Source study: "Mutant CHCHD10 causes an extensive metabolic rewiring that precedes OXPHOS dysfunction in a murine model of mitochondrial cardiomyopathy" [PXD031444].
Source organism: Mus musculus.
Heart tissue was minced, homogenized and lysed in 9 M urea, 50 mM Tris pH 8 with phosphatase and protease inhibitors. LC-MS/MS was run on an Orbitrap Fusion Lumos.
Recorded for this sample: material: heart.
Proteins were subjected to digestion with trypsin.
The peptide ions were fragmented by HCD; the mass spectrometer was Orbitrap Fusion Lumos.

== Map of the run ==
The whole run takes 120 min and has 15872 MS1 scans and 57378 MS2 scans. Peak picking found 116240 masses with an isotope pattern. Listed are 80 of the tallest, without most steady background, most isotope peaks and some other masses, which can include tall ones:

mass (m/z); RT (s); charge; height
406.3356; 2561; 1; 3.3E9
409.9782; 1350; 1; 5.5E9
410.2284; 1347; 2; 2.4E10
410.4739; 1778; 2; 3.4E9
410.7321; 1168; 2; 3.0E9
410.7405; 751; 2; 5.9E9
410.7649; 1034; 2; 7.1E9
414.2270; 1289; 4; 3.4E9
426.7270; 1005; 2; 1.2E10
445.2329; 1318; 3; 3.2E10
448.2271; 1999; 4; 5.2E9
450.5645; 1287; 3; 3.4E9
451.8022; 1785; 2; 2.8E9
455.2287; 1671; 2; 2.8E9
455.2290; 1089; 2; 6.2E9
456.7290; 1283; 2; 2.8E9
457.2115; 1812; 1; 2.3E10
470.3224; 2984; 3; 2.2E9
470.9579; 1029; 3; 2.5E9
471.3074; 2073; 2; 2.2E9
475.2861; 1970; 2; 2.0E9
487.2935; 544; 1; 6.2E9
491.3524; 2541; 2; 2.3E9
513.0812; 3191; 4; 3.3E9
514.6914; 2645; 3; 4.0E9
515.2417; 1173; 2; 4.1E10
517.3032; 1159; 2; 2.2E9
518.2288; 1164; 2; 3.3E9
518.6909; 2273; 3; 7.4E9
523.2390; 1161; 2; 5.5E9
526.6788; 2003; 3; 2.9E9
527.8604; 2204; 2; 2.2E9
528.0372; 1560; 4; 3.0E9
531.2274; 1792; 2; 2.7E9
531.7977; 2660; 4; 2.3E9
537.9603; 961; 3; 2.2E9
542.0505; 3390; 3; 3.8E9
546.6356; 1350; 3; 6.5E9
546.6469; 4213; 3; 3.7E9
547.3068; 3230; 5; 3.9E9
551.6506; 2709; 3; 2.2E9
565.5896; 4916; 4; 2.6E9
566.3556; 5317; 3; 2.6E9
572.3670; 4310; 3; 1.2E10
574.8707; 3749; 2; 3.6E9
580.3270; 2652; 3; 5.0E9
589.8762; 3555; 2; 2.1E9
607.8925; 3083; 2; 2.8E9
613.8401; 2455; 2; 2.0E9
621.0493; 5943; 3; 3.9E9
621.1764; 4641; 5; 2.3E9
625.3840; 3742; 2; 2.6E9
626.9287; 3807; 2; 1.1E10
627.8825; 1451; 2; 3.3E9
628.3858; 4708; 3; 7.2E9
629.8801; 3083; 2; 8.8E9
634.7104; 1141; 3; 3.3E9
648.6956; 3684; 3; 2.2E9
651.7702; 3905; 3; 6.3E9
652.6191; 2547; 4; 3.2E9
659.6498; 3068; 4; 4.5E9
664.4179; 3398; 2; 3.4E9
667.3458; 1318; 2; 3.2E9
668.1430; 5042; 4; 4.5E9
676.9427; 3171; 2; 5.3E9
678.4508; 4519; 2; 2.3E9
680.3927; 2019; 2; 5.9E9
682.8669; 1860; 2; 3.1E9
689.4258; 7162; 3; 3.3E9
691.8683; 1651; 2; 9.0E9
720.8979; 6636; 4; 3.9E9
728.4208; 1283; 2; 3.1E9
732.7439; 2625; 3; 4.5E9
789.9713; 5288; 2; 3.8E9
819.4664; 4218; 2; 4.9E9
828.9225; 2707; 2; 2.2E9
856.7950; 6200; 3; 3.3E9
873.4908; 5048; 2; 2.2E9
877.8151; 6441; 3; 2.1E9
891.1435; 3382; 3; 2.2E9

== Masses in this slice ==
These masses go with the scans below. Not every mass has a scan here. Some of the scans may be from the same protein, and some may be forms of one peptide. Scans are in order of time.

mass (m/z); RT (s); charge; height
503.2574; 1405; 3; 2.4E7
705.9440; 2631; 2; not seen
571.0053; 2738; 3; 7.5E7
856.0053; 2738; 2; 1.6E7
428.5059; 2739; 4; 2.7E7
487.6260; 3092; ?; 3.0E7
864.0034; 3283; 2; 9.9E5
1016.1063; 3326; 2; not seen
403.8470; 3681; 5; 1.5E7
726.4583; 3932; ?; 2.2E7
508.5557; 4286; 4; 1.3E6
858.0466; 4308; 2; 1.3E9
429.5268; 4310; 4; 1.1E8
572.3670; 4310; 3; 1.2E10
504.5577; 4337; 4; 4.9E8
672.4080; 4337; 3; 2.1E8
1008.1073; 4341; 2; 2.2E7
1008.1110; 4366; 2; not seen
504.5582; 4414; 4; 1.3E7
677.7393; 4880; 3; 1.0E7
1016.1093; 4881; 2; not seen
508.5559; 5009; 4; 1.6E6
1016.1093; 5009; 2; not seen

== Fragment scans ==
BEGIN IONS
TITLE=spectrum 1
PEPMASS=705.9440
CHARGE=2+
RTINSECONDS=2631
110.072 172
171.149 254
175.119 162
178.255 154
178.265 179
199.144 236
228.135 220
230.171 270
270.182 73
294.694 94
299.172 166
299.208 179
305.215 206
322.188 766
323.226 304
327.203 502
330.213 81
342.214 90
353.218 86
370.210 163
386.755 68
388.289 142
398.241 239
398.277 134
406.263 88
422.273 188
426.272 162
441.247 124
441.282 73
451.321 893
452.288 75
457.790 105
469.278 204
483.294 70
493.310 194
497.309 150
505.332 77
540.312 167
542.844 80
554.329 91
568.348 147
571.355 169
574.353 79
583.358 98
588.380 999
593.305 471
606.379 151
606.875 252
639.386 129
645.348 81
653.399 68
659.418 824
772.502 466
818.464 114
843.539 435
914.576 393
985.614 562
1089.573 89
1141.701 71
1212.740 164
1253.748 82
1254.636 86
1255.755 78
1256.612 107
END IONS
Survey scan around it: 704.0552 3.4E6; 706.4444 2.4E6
Proposed sequence: VVAGVAAALAHK[TMTpro]
Assignment confidence: 0.99
Protein: a variant or close relative of Hemoglobin subunit beta-1 (Hbb-b1, P02088)
Ions assigned: 451.321: y1; 588.380: y2; 659.418: y3; 772.502: y4; 843.539: y5; 914.576: y6; 457.790: y6++; 985.614: y7; 493.310: y7++; 542.844: y8++; 1141.701: y9; 571.355: y9++; 1212.740: y10; 606.875: y10++; 199.144: b2; 270.182: b3; 327.203: b4; 426.272: b5; 497.309: b6; 568.348: b7; 639.386: b8; 171.149: a2; 299.208: a4; 398.277: a5; 228.135: VAG internal; 299.172: AGVA internal; 322.188: LAH internal; 110.072: H immonium; 305.215: intact tag

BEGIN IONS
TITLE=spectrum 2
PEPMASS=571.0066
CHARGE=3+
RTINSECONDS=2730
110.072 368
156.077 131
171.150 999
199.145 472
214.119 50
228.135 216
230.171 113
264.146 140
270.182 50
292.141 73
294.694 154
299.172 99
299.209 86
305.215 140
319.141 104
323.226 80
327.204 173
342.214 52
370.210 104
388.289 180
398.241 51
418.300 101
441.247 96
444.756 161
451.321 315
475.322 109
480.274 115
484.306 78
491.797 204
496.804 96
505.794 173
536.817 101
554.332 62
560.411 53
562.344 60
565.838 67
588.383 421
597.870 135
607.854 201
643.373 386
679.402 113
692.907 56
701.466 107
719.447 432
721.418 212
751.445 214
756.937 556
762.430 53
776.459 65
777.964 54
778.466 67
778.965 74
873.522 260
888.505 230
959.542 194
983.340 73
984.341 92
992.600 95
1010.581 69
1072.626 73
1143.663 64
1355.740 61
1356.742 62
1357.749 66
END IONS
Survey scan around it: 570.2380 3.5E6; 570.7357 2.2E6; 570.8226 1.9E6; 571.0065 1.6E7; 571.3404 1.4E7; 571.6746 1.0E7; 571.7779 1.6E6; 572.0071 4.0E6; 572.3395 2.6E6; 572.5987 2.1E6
Relative to scan 1, the neutral mass is about 300.12 Da heavier. Recurring here: that scan's b2, b3 and b4. Moved by the same mass: that scan's y1 to 751.445 (y3 here), y2 to 888.505 (y4 here), y3 to 959.542 (y5 here), y4 to 1072.626 (y6 here), y5 to 1143.663 (y7 here).
Proposed sequence: VVAGVAAALAHK[TMTpro]YH
Assignment confidence: 0.99
Protein: a variant or close relative of Hemoglobin subunit beta-1 (Hbb-b1, P02088)
Ions assigned: 156.077: y1; 319.141: y2; 751.445: y3; 888.505: y4; 444.756: y4++; 959.542: y5; 480.274: y5++; 1072.626: y6; 536.817: y6++; 1143.663: y7; 607.854: y8++; 643.373: y9++; 692.907: y10++; 721.418: y11++; 756.937: y12++; 199.145: b2; 270.182: b3; 327.204: b4; 778.466: b13++; 171.150: a2; 299.209: a4; 214.119: AAA internal; 228.135: VAG internal; 299.172: AGVA internal; 110.072: H immonium; 305.215: intact tag; 778.965: b13++ isotope

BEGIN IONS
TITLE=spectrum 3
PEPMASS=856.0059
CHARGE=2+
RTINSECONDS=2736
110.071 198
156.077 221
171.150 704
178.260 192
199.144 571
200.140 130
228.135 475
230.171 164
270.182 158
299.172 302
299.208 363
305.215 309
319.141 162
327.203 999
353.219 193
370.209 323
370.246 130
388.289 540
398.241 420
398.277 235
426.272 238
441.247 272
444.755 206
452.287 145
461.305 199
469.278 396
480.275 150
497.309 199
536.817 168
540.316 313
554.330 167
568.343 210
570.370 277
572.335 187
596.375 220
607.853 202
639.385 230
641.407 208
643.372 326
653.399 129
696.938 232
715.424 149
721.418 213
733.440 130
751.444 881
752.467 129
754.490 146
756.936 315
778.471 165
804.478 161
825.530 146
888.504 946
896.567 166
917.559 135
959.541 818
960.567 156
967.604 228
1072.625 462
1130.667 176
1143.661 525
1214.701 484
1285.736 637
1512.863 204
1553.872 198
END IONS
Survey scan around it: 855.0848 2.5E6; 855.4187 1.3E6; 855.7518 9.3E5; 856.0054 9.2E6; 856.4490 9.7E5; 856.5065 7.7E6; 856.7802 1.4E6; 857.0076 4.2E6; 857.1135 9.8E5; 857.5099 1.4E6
Same neutral mass as scan 2, at another charge and at about the same time. Shared peaks include scan 2's y4, y5, y6, y7, y8++, y9++, y11++ and y12++.
Proposed sequence: VVAGVAAALAHK[TMTpro]YH
Assignment confidence: 0.99
Protein: a variant or close relative of Hemoglobin subunit beta-1 (Hbb-b1, P02088)
Ions assigned: 156.077: y1; 319.141: y2; 751.444: y3; 888.504: y4; 959.541: y5; 1072.625: y6; 1143.661: y7; 572.335: y7++; 1214.701: y8; 607.853: y8++; 1285.736: y9; 643.372: y9++; 721.418: y11++; 1512.863: y12; 756.936: y12++; 199.144: b2; 270.182: b3; 327.203: b4; 426.272: b5; 497.309: b6; 568.343: b7; 639.385: b8; 752.467: b9; 960.567: b11; 696.938: b12++; 778.471: b13++; 171.150: a2; 299.208: a4; 398.277: a5; 228.135: VAG internal; 299.172: AGVA internal; 570.370: HK[TMTpro] internal; 596.375: K[TMTpro]Y internal; 641.407: AHK[TMTpro] internal; 754.490: LAHK[TMTpro] internal; 110.071: H immonium; 305.215: intact tag

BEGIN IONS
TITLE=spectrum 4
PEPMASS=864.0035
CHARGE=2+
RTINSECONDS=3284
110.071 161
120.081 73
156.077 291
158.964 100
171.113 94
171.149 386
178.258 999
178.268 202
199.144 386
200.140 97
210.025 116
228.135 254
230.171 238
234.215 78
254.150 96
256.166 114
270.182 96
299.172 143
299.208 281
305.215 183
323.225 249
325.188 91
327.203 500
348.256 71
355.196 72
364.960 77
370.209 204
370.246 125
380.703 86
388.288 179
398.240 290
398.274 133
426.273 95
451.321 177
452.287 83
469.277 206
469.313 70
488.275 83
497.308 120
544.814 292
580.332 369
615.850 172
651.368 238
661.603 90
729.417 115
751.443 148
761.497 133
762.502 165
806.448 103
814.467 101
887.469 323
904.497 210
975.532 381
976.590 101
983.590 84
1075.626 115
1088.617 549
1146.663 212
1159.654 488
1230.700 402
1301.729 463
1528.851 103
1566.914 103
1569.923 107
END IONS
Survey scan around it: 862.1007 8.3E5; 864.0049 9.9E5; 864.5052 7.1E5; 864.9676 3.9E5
Proposed sequence: VVAGVATALGHK[TMTpro]YH
Assignment confidence: 0.95
Protein: a variant or close relative of Hemoglobin subunit beta-1 (Hbb-b1, P02088)
Ions assigned: 156.077: y1; 751.443: y3; 1230.700: y8; 615.850: y8++; 1301.729: y9; 651.368: y9++; 729.417: y11++; 1528.851: y12; 814.467: y13++; 199.144: b2; 270.182: b3; 327.203: b4; 426.273: b5; 497.308: b6; 171.149: a2; 299.208: a4; 398.274: a5; 469.313: a6; 228.135: VAG internal; 299.172: AGVA internal; 110.071: H immonium; 305.215: intact tag

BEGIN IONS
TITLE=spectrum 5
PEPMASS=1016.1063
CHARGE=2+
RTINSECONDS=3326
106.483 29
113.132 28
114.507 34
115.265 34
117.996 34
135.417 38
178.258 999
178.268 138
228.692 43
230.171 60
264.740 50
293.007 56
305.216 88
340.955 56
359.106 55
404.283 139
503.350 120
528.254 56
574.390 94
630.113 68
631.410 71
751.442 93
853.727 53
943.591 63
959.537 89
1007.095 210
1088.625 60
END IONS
Against scan 4, this peptide measures about 304.21 Da heavier. Shared peaks include scan 4's y3. Shifted by that mass: that scan's b2 to 503.350, b3 to 574.390, b4 to 631.410.
Proposed sequence: [TMTpro]-VVAGVATALGHK[TMTpro]YH
Assignment confidence: 0.90
Protein: a variant or close relative of Hemoglobin subunit beta-1 (Hbb-b1, P02088)
Ions assigned: 751.442: y3; 404.283: b1; 503.350: b2; 574.390: b3; 631.410: b4; 1007.095: prec-H2O++; 305.216: intact tag

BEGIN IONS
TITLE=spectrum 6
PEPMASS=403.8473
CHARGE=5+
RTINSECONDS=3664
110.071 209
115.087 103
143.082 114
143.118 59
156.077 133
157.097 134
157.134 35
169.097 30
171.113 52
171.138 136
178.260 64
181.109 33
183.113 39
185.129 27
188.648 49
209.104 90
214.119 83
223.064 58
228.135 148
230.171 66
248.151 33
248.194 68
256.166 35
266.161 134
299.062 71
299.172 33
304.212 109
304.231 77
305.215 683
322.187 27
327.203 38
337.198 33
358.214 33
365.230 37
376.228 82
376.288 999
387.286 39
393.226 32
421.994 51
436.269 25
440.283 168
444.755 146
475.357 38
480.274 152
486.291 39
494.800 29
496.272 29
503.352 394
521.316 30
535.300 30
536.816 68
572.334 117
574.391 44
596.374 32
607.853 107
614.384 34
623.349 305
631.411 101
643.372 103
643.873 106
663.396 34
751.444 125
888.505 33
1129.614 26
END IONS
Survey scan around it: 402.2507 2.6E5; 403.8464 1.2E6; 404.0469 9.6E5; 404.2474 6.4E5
Compared with scan 2, the neutral mass is about 304.20 Da heavier. Shared peaks include that scan's y1, y3, y4, y4++, y5++, y6++, y8++ and y9++. Moved by the same mass: that scan's b2 to 503.352, b3 to 574.391, b4 to 631.411.
Proposed sequence: [TMTpro]-VVAGVAAALAHK[TMTpro]YH
Assignment confidence: 0.99
Protein: a variant or close relative of Hemoglobin subunit beta-1 (Hbb-b1, P02088)
Ions assigned: 156.077: y1; 751.444: y3; 376.228: y3++; 888.505: y4; 444.755: y4++; 480.274: y5++; 536.816: y6++; 358.214: y6+++; 572.334: y7++; 607.853: y8++; 643.372: y9++; 503.352: b2; 574.391: b3; 631.411: b4; 376.288: a1; 475.357: a2; 115.087: AA-CO internal; 143.082: AA internal; 143.118: VA-CO internal; 157.097: GV internal; 157.134: AL-CO internal; 171.113: VA internal; 181.109: AH-CO internal; 185.129: AL internal; 209.104: AH internal; 214.119: AAA internal; 228.135: VAG internal; 256.166: AAL internal; 299.172: AGVA internal; 322.187: LAH internal; 327.203: VAGV internal; 393.226: ALAH internal; 596.374: K[TMTpro]Y internal; 110.071: H immonium; 305.215: intact tag; 643.873: y9++ isotope

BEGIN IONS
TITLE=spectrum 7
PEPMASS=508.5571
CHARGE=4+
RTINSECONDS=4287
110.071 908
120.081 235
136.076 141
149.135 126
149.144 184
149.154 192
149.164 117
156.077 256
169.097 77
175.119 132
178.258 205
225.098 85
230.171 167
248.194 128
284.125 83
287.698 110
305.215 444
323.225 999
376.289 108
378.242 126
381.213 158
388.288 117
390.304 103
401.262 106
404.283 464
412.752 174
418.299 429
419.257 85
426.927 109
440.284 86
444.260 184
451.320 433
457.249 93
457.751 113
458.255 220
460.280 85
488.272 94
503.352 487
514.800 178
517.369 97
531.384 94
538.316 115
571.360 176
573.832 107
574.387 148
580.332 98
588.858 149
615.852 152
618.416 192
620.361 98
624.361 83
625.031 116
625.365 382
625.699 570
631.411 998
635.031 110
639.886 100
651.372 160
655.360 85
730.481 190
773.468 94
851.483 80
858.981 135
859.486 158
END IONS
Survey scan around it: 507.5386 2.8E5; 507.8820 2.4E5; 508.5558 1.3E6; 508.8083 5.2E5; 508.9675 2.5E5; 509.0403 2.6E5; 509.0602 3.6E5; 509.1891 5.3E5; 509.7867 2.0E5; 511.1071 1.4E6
The same neutral mass as scan 5, at another charge, but 16 min later. Recurring here: scan 5's b1, b2, b3 and b4.
Proposed sequence: [TMTpro]-VVAGVATALGHK[TMTpro]YH
Assignment confidence: 0.99
Protein: a variant or close relative of Hemoglobin subunit beta-1 (Hbb-b1, P02088)
Ions assigned: 156.077: y1; 615.852: y8++; 651.372: y9++; 404.283: b1; 503.352: b2; 574.387: b3; 631.411: b4; 730.481: b5; 376.289: a1; 110.071: H immonium; 136.076: Y immonium; 305.215: intact tag

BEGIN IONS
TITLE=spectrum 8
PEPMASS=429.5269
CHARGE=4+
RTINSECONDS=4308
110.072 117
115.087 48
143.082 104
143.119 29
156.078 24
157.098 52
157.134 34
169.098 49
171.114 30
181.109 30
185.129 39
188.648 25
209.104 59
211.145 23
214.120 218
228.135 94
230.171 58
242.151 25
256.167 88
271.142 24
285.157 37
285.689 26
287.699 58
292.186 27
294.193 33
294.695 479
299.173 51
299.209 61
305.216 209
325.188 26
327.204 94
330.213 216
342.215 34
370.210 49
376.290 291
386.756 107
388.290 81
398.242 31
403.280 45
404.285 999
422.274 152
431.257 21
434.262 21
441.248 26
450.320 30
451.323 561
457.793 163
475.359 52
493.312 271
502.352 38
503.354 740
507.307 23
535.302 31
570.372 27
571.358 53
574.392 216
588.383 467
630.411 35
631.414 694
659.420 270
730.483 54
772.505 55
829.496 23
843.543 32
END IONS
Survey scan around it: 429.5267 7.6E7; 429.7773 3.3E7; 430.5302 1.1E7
Compared with scan 1, this peptide measures about 304.21 Da heavier. Recurring here: that scan's y1, y2, y3, y4, y5, y6++, y7++ and y9++. Shifted by that mass: scan 1's b2 to 503.354, b3 to 574.392, b4 to 631.414, b5 to 730.483.
Proposed sequence: [TMTpro]-VVAGVAAALAHK[TMTpro]
Assignment confidence: 0.99
Protein: a variant or close relative of Hemoglobin subunit beta-1 (Hbb-b1, P02088)
Ions assigned: 451.323: y1; 588.383: y2; 294.695: y2++; 659.420: y3; 330.213: y3++; 772.505: y4; 386.756: y4++; 843.543: y5; 422.274: y5++; 457.793: y6++; 493.312: y7++; 571.358: y9++; 404.285: b1; 503.354: b2; 574.392: b3; 631.414: b4; 730.483: b5; 570.372: y2-H2O; 376.290: a1; 475.359: a2; 115.087: AA-CO internal; 143.082: AA internal; 143.119: VA-CO internal; 157.098: GV internal; 157.134: AL-CO internal; 171.114: VA internal; 181.109: AH-CO internal; 185.129: AL internal; 209.104: AH internal; 214.120: AAA internal; 228.135: VAG internal; 242.151: VAA internal; 256.167: AAL internal; 299.173: AGVA internal; 327.204: VAGV internal; 110.072: H immonium; 305.216: intact tag

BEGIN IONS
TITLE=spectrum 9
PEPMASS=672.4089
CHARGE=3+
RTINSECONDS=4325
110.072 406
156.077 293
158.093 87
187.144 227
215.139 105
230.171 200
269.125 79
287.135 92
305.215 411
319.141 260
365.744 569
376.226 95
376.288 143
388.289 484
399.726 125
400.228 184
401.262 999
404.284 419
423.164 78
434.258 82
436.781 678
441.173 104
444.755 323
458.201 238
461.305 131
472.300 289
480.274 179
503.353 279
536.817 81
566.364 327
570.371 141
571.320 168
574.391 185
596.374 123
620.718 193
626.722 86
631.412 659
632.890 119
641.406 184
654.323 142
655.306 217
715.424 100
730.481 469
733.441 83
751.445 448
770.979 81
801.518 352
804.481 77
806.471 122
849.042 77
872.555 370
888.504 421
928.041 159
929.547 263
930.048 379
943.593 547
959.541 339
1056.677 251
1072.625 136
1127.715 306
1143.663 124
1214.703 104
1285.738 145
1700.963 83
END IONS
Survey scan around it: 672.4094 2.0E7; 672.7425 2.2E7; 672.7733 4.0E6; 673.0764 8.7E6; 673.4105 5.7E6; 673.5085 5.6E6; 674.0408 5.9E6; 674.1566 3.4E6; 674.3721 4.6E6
The same neutral mass as scan 6, at another charge, but 11 min later. Recurring here: that scan's b4, y1, y3, y3++, y4, y4++, y5++ and y6++.
Proposed sequence: [TMTpro]-VVAGVAAALAHK[TMTpro]YH
Assignment confidence: 0.99
Protein: a variant or close relative of Hemoglobin subunit beta-1 (Hbb-b1, P02088)
Ions assigned: 156.077: y1; 319.141: y2; 751.445: y3; 376.226: y3++; 888.504: y4; 444.755: y4++; 959.541: y5; 480.274: y5++; 1072.625: y6; 536.817: y6++; 1143.663: y7; 1214.703: y8; 1285.738: y9; 806.471: y13++; 404.284: b1; 503.353: b2; 574.391: b3; 631.412: b4; 730.481: b5; 801.518: b6; 872.555: b7; 943.593: b8; 1056.677: b9; 1127.715: b10; 632.890: b11++; 849.042: b12++; 376.288: a1; 570.371: HK[TMTpro] internal; 596.374: K[TMTpro]Y internal; 641.406: AHK[TMTpro] internal; 110.072: H immonium; 305.215: intact tag

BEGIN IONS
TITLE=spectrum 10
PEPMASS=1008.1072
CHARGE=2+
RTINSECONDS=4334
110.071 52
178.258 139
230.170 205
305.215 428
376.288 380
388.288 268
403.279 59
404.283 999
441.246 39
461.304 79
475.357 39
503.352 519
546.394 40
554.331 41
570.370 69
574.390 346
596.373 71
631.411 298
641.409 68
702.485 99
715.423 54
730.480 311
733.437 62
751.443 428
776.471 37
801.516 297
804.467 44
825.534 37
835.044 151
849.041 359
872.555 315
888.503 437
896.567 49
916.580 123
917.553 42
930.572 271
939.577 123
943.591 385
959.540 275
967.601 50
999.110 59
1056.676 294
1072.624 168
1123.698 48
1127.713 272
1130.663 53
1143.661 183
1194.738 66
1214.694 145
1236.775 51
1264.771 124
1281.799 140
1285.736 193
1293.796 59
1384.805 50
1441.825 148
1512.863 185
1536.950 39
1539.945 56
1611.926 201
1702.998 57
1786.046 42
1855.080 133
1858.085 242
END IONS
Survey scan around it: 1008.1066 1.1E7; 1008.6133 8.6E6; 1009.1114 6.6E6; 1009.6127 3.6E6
The same neutral mass as scan 6, at another charge, but 11 min later. The peaks in common include scan 6's b2, b3, b4, y3 and y4.
Proposed sequence: [TMTpro]-VVAGVAAALAHK[TMTpro]YH
Assignment confidence: 0.99
Protein: a variant or close relative of Hemoglobin subunit beta-1 (Hbb-b1, P02088)
Ions assigned: 751.443: y3; 888.503: y4; 959.540: y5; 1072.624: y6; 1143.661: y7; 1214.694: y8; 1285.736: y9; 1384.805: y10; 1441.825: y11; 1512.863: y12; 1611.926: y13; 404.283: b1; 503.352: b2; 574.390: b3; 631.411: b4; 730.480: b5; 801.516: b6; 872.555: b7; 943.591: b8; 1056.676: b9; 1127.713: b10; 1264.771: b11; 849.041: b12++; 930.572: b13++; 733.437: y3-H2O; 376.288: a1; 475.357: a2; 546.394: a3; 702.485: a5; 1236.775: a11; 999.110: prec-H2O++; 570.370: HK[TMTpro] internal; 596.373: K[TMTpro]Y internal; 641.409: AHK[TMTpro] internal; 804.467: AHK[TMTpro]Y internal; 110.071: H immonium; 305.215: intact tag

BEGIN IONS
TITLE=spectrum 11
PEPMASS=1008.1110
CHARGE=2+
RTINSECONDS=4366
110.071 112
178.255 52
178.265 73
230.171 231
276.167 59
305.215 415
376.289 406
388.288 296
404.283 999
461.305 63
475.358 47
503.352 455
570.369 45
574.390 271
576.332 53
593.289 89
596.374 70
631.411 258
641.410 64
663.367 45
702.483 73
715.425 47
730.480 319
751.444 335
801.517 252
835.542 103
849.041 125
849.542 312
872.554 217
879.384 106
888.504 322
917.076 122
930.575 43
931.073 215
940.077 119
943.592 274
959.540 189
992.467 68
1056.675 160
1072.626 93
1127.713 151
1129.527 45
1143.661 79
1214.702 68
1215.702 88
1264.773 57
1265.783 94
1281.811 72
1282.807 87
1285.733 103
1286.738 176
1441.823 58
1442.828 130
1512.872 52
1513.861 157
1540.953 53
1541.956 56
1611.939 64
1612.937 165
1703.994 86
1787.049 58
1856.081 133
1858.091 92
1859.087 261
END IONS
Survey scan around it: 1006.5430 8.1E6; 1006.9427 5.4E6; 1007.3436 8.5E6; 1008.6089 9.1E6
The same neutral mass as scan 9, in a different charge state. The peaks in common include that scan's b12++, y3, y4, y5, y6, y7, y8 and y9.
Proposed sequence: [TMTpro]-VVAGVAAALAHK[TMTpro]YH
Assignment confidence: 0.99
Protein: a variant or close relative of Hemoglobin subunit beta-1 (Hbb-b1, P02088)
Ions assigned: 751.444: y3; 888.504: y4; 959.540: y5; 1072.626: y6; 1143.661: y7; 1214.702: y8; 1285.733: y9; 1441.823: y11; 1512.872: y12; 1611.939: y13; 404.283: b1; 503.352: b2; 574.390: b3; 631.411: b4; 730.480: b5; 801.517: b6; 872.554: b7; 943.592: b8; 1056.675: b9; 1127.713: b10; 1264.773: b11; 849.041: b12++; 930.575: b13++; 376.289: a1; 475.358: a2; 702.483: a5; 570.369: HK[TMTpro] internal; 596.374: K[TMTpro]Y internal; 641.410: AHK[TMTpro] internal; 110.071: H immonium; 305.215: intact tag; 1215.702: y8 isotope

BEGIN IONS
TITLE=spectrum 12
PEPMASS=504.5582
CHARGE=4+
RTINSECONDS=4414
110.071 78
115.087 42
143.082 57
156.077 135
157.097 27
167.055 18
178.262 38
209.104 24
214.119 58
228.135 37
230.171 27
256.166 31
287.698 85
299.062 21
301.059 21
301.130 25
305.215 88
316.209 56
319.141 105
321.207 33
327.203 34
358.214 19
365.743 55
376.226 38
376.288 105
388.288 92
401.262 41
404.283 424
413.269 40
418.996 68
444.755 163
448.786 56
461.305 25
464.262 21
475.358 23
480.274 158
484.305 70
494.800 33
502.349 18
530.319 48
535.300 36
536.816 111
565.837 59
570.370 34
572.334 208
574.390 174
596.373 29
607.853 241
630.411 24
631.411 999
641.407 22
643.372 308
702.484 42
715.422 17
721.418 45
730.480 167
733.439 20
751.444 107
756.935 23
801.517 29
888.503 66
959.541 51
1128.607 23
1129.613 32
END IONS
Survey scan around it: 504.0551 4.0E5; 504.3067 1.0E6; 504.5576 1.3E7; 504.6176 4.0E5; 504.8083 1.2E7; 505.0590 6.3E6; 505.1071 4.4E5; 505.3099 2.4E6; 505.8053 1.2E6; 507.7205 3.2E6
The same neutral mass as scan 9, at another charge. The peaks in common include scan 9's y2, y3, y3++, y4, y4++, y5, y5++ and y6++.
Proposed sequence: [TMTpro]-VVAGVAAALAHK[TMTpro]YH
Assignment confidence: 0.99
Protein: a variant or close relative of Hemoglobin subunit beta-1 (Hbb-b1, P02088)
Ions assigned: 156.077: y1; 319.141: y2; 751.444: y3; 376.226: y3++; 888.503: y4; 444.755: y4++; 959.541: y5; 480.274: y5++; 536.816: y6++; 358.214: y6+++; 572.334: y7++; 607.853: y8++; 643.372: y9++; 721.418: y11++; 756.935: y12++; 404.283: b1; 574.390: b3; 631.411: b4; 730.480: b5; 801.517: b6; 301.130: y2-H2O; 376.288: a1; 475.358: a2; 702.484: a5; 115.087: AA-CO internal; 143.082: AA internal; 157.097: GV internal; 209.104: AH internal; 214.119: AAA internal; 228.135: VAG internal; 256.166: AAL internal; 327.203: VAGV internal; 570.370: HK[TMTpro] internal; 596.373: K[TMTpro]Y internal; 641.407: AHK[TMTpro] internal; 110.071: H immonium; 305.215: intact tag

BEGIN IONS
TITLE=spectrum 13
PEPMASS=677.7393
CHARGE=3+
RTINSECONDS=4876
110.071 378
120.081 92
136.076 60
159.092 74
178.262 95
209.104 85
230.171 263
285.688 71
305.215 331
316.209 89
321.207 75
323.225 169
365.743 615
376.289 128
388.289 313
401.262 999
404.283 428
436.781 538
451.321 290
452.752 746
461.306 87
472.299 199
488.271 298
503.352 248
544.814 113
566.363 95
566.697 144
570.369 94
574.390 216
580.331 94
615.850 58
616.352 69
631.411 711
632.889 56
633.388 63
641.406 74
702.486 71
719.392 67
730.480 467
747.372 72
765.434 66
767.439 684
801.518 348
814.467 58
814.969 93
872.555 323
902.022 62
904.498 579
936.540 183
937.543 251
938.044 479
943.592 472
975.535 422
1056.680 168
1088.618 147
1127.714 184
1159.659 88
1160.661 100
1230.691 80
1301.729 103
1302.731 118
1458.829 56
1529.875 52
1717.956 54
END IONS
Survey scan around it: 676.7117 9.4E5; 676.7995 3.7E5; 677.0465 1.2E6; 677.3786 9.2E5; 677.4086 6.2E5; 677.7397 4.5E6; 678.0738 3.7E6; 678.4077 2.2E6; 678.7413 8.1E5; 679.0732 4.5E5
Proposed sequence: [TMTpro]-VVAGVAATLGHK[TMTpro]YH
Assignment confidence: 0.60
Other contenders: [TMTpro]-VVAGVATALGHK[TMTpro]YH 0.15
Two adjacent residues could be the other way round.
Ions assigned (top candidate): 1159.659: y7; 580.331: y7++; 1230.691: y8; 615.850: y8++; 1301.729: y9; 814.467: y13++; 404.283: b1; 503.352: b2; 574.390: b3; 631.411: b4; 730.480: b5; 801.518: b6; 872.555: b7; 376.289: a1; 702.486: a5; 110.071: H immonium; 136.076: Y immonium; 305.215: intact tag; 616.352: y8++ isotope; 814.969: y13++ isotope; 1160.661: y7 isotope; 1302.731: y9 isotope

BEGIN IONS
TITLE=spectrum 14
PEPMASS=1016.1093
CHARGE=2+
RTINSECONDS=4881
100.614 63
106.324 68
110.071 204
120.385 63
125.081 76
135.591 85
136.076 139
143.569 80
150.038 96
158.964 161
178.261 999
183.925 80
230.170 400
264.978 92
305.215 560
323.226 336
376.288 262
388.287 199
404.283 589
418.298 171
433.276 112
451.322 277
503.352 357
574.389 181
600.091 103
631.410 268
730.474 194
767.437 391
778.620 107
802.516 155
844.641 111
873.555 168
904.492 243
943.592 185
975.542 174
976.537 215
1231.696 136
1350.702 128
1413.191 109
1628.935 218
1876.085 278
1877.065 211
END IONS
Proposed sequence: [TMTpro]-VVAGVAAALAHK[TMTpro]YH[Oxidation]
Assignment confidence: 0.40
Other contenders: [TMTpro]-VVAGVAAALAH[Oxidation]K[TMTpro]YH 0.30
The doubt is over which residue is modified.
Protein: a variant or close relative of Hemoglobin subunit beta-1 (Hbb-b1, P02088), if the peptide is right
Ions assigned (top candidate): 767.437: y3; 904.492: y4; 975.542: y5; 404.283: b1; 503.352: b2; 574.389: b3; 631.410: b4; 730.474: b5; 943.592: b8; 376.288: a1; 110.071: H immonium; 136.076: Y immonium; 305.215: intact tag

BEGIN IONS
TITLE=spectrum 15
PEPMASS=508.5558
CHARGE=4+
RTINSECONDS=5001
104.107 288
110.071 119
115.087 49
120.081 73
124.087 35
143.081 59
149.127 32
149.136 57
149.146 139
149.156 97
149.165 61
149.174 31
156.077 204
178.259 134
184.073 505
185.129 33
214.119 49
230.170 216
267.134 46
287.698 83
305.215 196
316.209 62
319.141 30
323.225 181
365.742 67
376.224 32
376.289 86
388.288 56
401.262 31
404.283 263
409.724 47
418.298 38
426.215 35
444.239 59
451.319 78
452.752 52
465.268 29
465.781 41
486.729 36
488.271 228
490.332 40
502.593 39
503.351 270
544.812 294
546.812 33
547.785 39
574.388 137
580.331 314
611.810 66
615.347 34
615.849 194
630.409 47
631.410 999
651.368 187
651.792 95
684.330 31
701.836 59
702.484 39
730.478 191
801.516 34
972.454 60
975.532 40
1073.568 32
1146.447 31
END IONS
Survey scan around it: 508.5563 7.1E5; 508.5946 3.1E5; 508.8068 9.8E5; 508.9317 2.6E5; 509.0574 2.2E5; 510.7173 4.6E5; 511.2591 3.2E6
The same neutral mass as scan 5, at another charge, but 28 min later. Recurring here: scan 5's b1, b2, b3 and b4.
Proposed sequence: [TMTpro]-VVAGVATALGHK[TMTpro]YH
Assignment confidence: 0.99
Protein: a variant or close relative of Hemoglobin subunit beta-1 (Hbb-b1, P02088)
Ions assigned: 156.077: y1; 319.141: y2; 376.224: y3++; 615.849: y8++; 651.368: y9++; 404.283: b1; 503.351: b2; 574.388: b3; 631.410: b4; 730.478: b5; 801.516: b6; 376.289: a1; 702.484: a5; 110.071: H immonium; 305.215: intact tag

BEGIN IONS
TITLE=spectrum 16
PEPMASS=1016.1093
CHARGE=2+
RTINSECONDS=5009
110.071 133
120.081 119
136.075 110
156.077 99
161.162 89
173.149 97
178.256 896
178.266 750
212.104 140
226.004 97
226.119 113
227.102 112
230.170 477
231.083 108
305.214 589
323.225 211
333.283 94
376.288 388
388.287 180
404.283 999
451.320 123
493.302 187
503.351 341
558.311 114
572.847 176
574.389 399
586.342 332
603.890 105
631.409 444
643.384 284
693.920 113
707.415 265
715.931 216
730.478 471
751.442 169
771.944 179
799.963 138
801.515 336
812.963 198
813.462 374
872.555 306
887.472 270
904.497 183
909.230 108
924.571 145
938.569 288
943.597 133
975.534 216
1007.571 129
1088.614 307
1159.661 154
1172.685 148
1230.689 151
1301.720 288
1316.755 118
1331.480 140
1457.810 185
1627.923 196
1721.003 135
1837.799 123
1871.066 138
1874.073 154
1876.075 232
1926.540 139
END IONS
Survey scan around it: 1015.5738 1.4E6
The same neutral mass as scan 7, in a different charge state, but 12 min later. The peaks in common include that scan's b1, b2, b3, b4, b5 and y1.
Proposed sequence: [TMTpro]-VVAGVATALGHK[TMTpro]YH
Assignment confidence: 0.95
Protein: a variant or close relative of Hemoglobin subunit beta-1 (Hbb-b1, P02088)
Ions assigned: 156.077: y1; 751.442: y3; 1230.689: y8; 1301.720: y9; 1457.810: y11; 1627.923: y13; 404.283: b1; 503.351: b2; 574.389: b3; 631.409: b4; 730.478: b5; 801.515: b6; 938.569: b13++; 376.288: a1; 110.071: H immonium; 136.075: Y immonium; 305.214: intact tag

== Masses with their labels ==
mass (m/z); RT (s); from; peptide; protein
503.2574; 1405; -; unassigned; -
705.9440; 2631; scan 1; VVAGVAAALAHK[TMTpro]; a variant or close relative of Hbb-b1
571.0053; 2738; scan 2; VVAGVAAALAHK[TMTpro]YH; a variant or close relative of Hbb-b1
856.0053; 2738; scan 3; VVAGVAAALAHK[TMTpro]YH; a variant or close relative of Hbb-b1
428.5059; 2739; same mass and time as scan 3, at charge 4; VVAGVAAALAHK[TMTpro]YH; a variant or close relative of Hbb-b1
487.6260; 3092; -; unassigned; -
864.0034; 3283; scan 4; VVAGVATALGHK[TMTpro]YH; a variant or close relative of Hbb-b1
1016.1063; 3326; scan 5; [TMTpro]-VVAGVATALGHK[TMTpro]YH; a variant or close relative of Hbb-b1
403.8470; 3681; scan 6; [TMTpro]-VVAGVAAALAHK[TMTpro]YH; a variant or close relative of Hbb-b1
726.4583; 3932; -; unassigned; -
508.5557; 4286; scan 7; [TMTpro]-VVAGVATALGHK[TMTpro]YH; a variant or close relative of Hbb-b1
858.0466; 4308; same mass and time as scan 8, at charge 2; [TMTpro]-VVAGVAAALAHK[TMTpro]; a variant or close relative of Hbb-b1
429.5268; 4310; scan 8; [TMTpro]-VVAGVAAALAHK[TMTpro]; a variant or close relative of Hbb-b1
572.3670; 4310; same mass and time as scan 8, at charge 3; [TMTpro]-VVAGVAAALAHK[TMTpro]; a variant or close relative of Hbb-b1
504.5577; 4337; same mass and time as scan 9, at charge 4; [TMTpro]-VVAGVAAALAHK[TMTpro]YH; a variant or close relative of Hbb-b1
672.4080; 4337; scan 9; [TMTpro]-VVAGVAAALAHK[TMTpro]YH; a variant or close relative of Hbb-b1
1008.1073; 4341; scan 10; [TMTpro]-VVAGVAAALAHK[TMTpro]YH; a variant or close relative of Hbb-b1
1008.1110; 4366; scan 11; [TMTpro]-VVAGVAAALAHK[TMTpro]YH; a variant or close relative of Hbb-b1
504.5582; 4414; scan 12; [TMTpro]-VVAGVAAALAHK[TMTpro]YH; a variant or close relative of Hbb-b1
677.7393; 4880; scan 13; [TMTpro]-VVAGVAATLGHK[TMTpro]YH (uncertain); -
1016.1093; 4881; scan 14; [TMTpro]-VVAGVAAALAHK[TMTpro]YH[Oxidation] (only a guess); a variant or close relative of Hbb-b1, if the peptide is right
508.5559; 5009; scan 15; [TMTpro]-VVAGVATALGHK[TMTpro]YH; a variant or close relative of Hbb-b1
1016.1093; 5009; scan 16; [TMTpro]-VVAGVATALGHK[TMTpro]YH; a variant or close relative of Hbb-b1

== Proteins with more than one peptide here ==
- Scans 1, 2, 3, 4, 5, 6, 7, 8, 9, 10, 11, 12, 15 and 16: 3 peptides of Hemoglobin subunit beta-1 (Hbb-b1, P02088) or of its close relatives. Scan 14 may belong here too.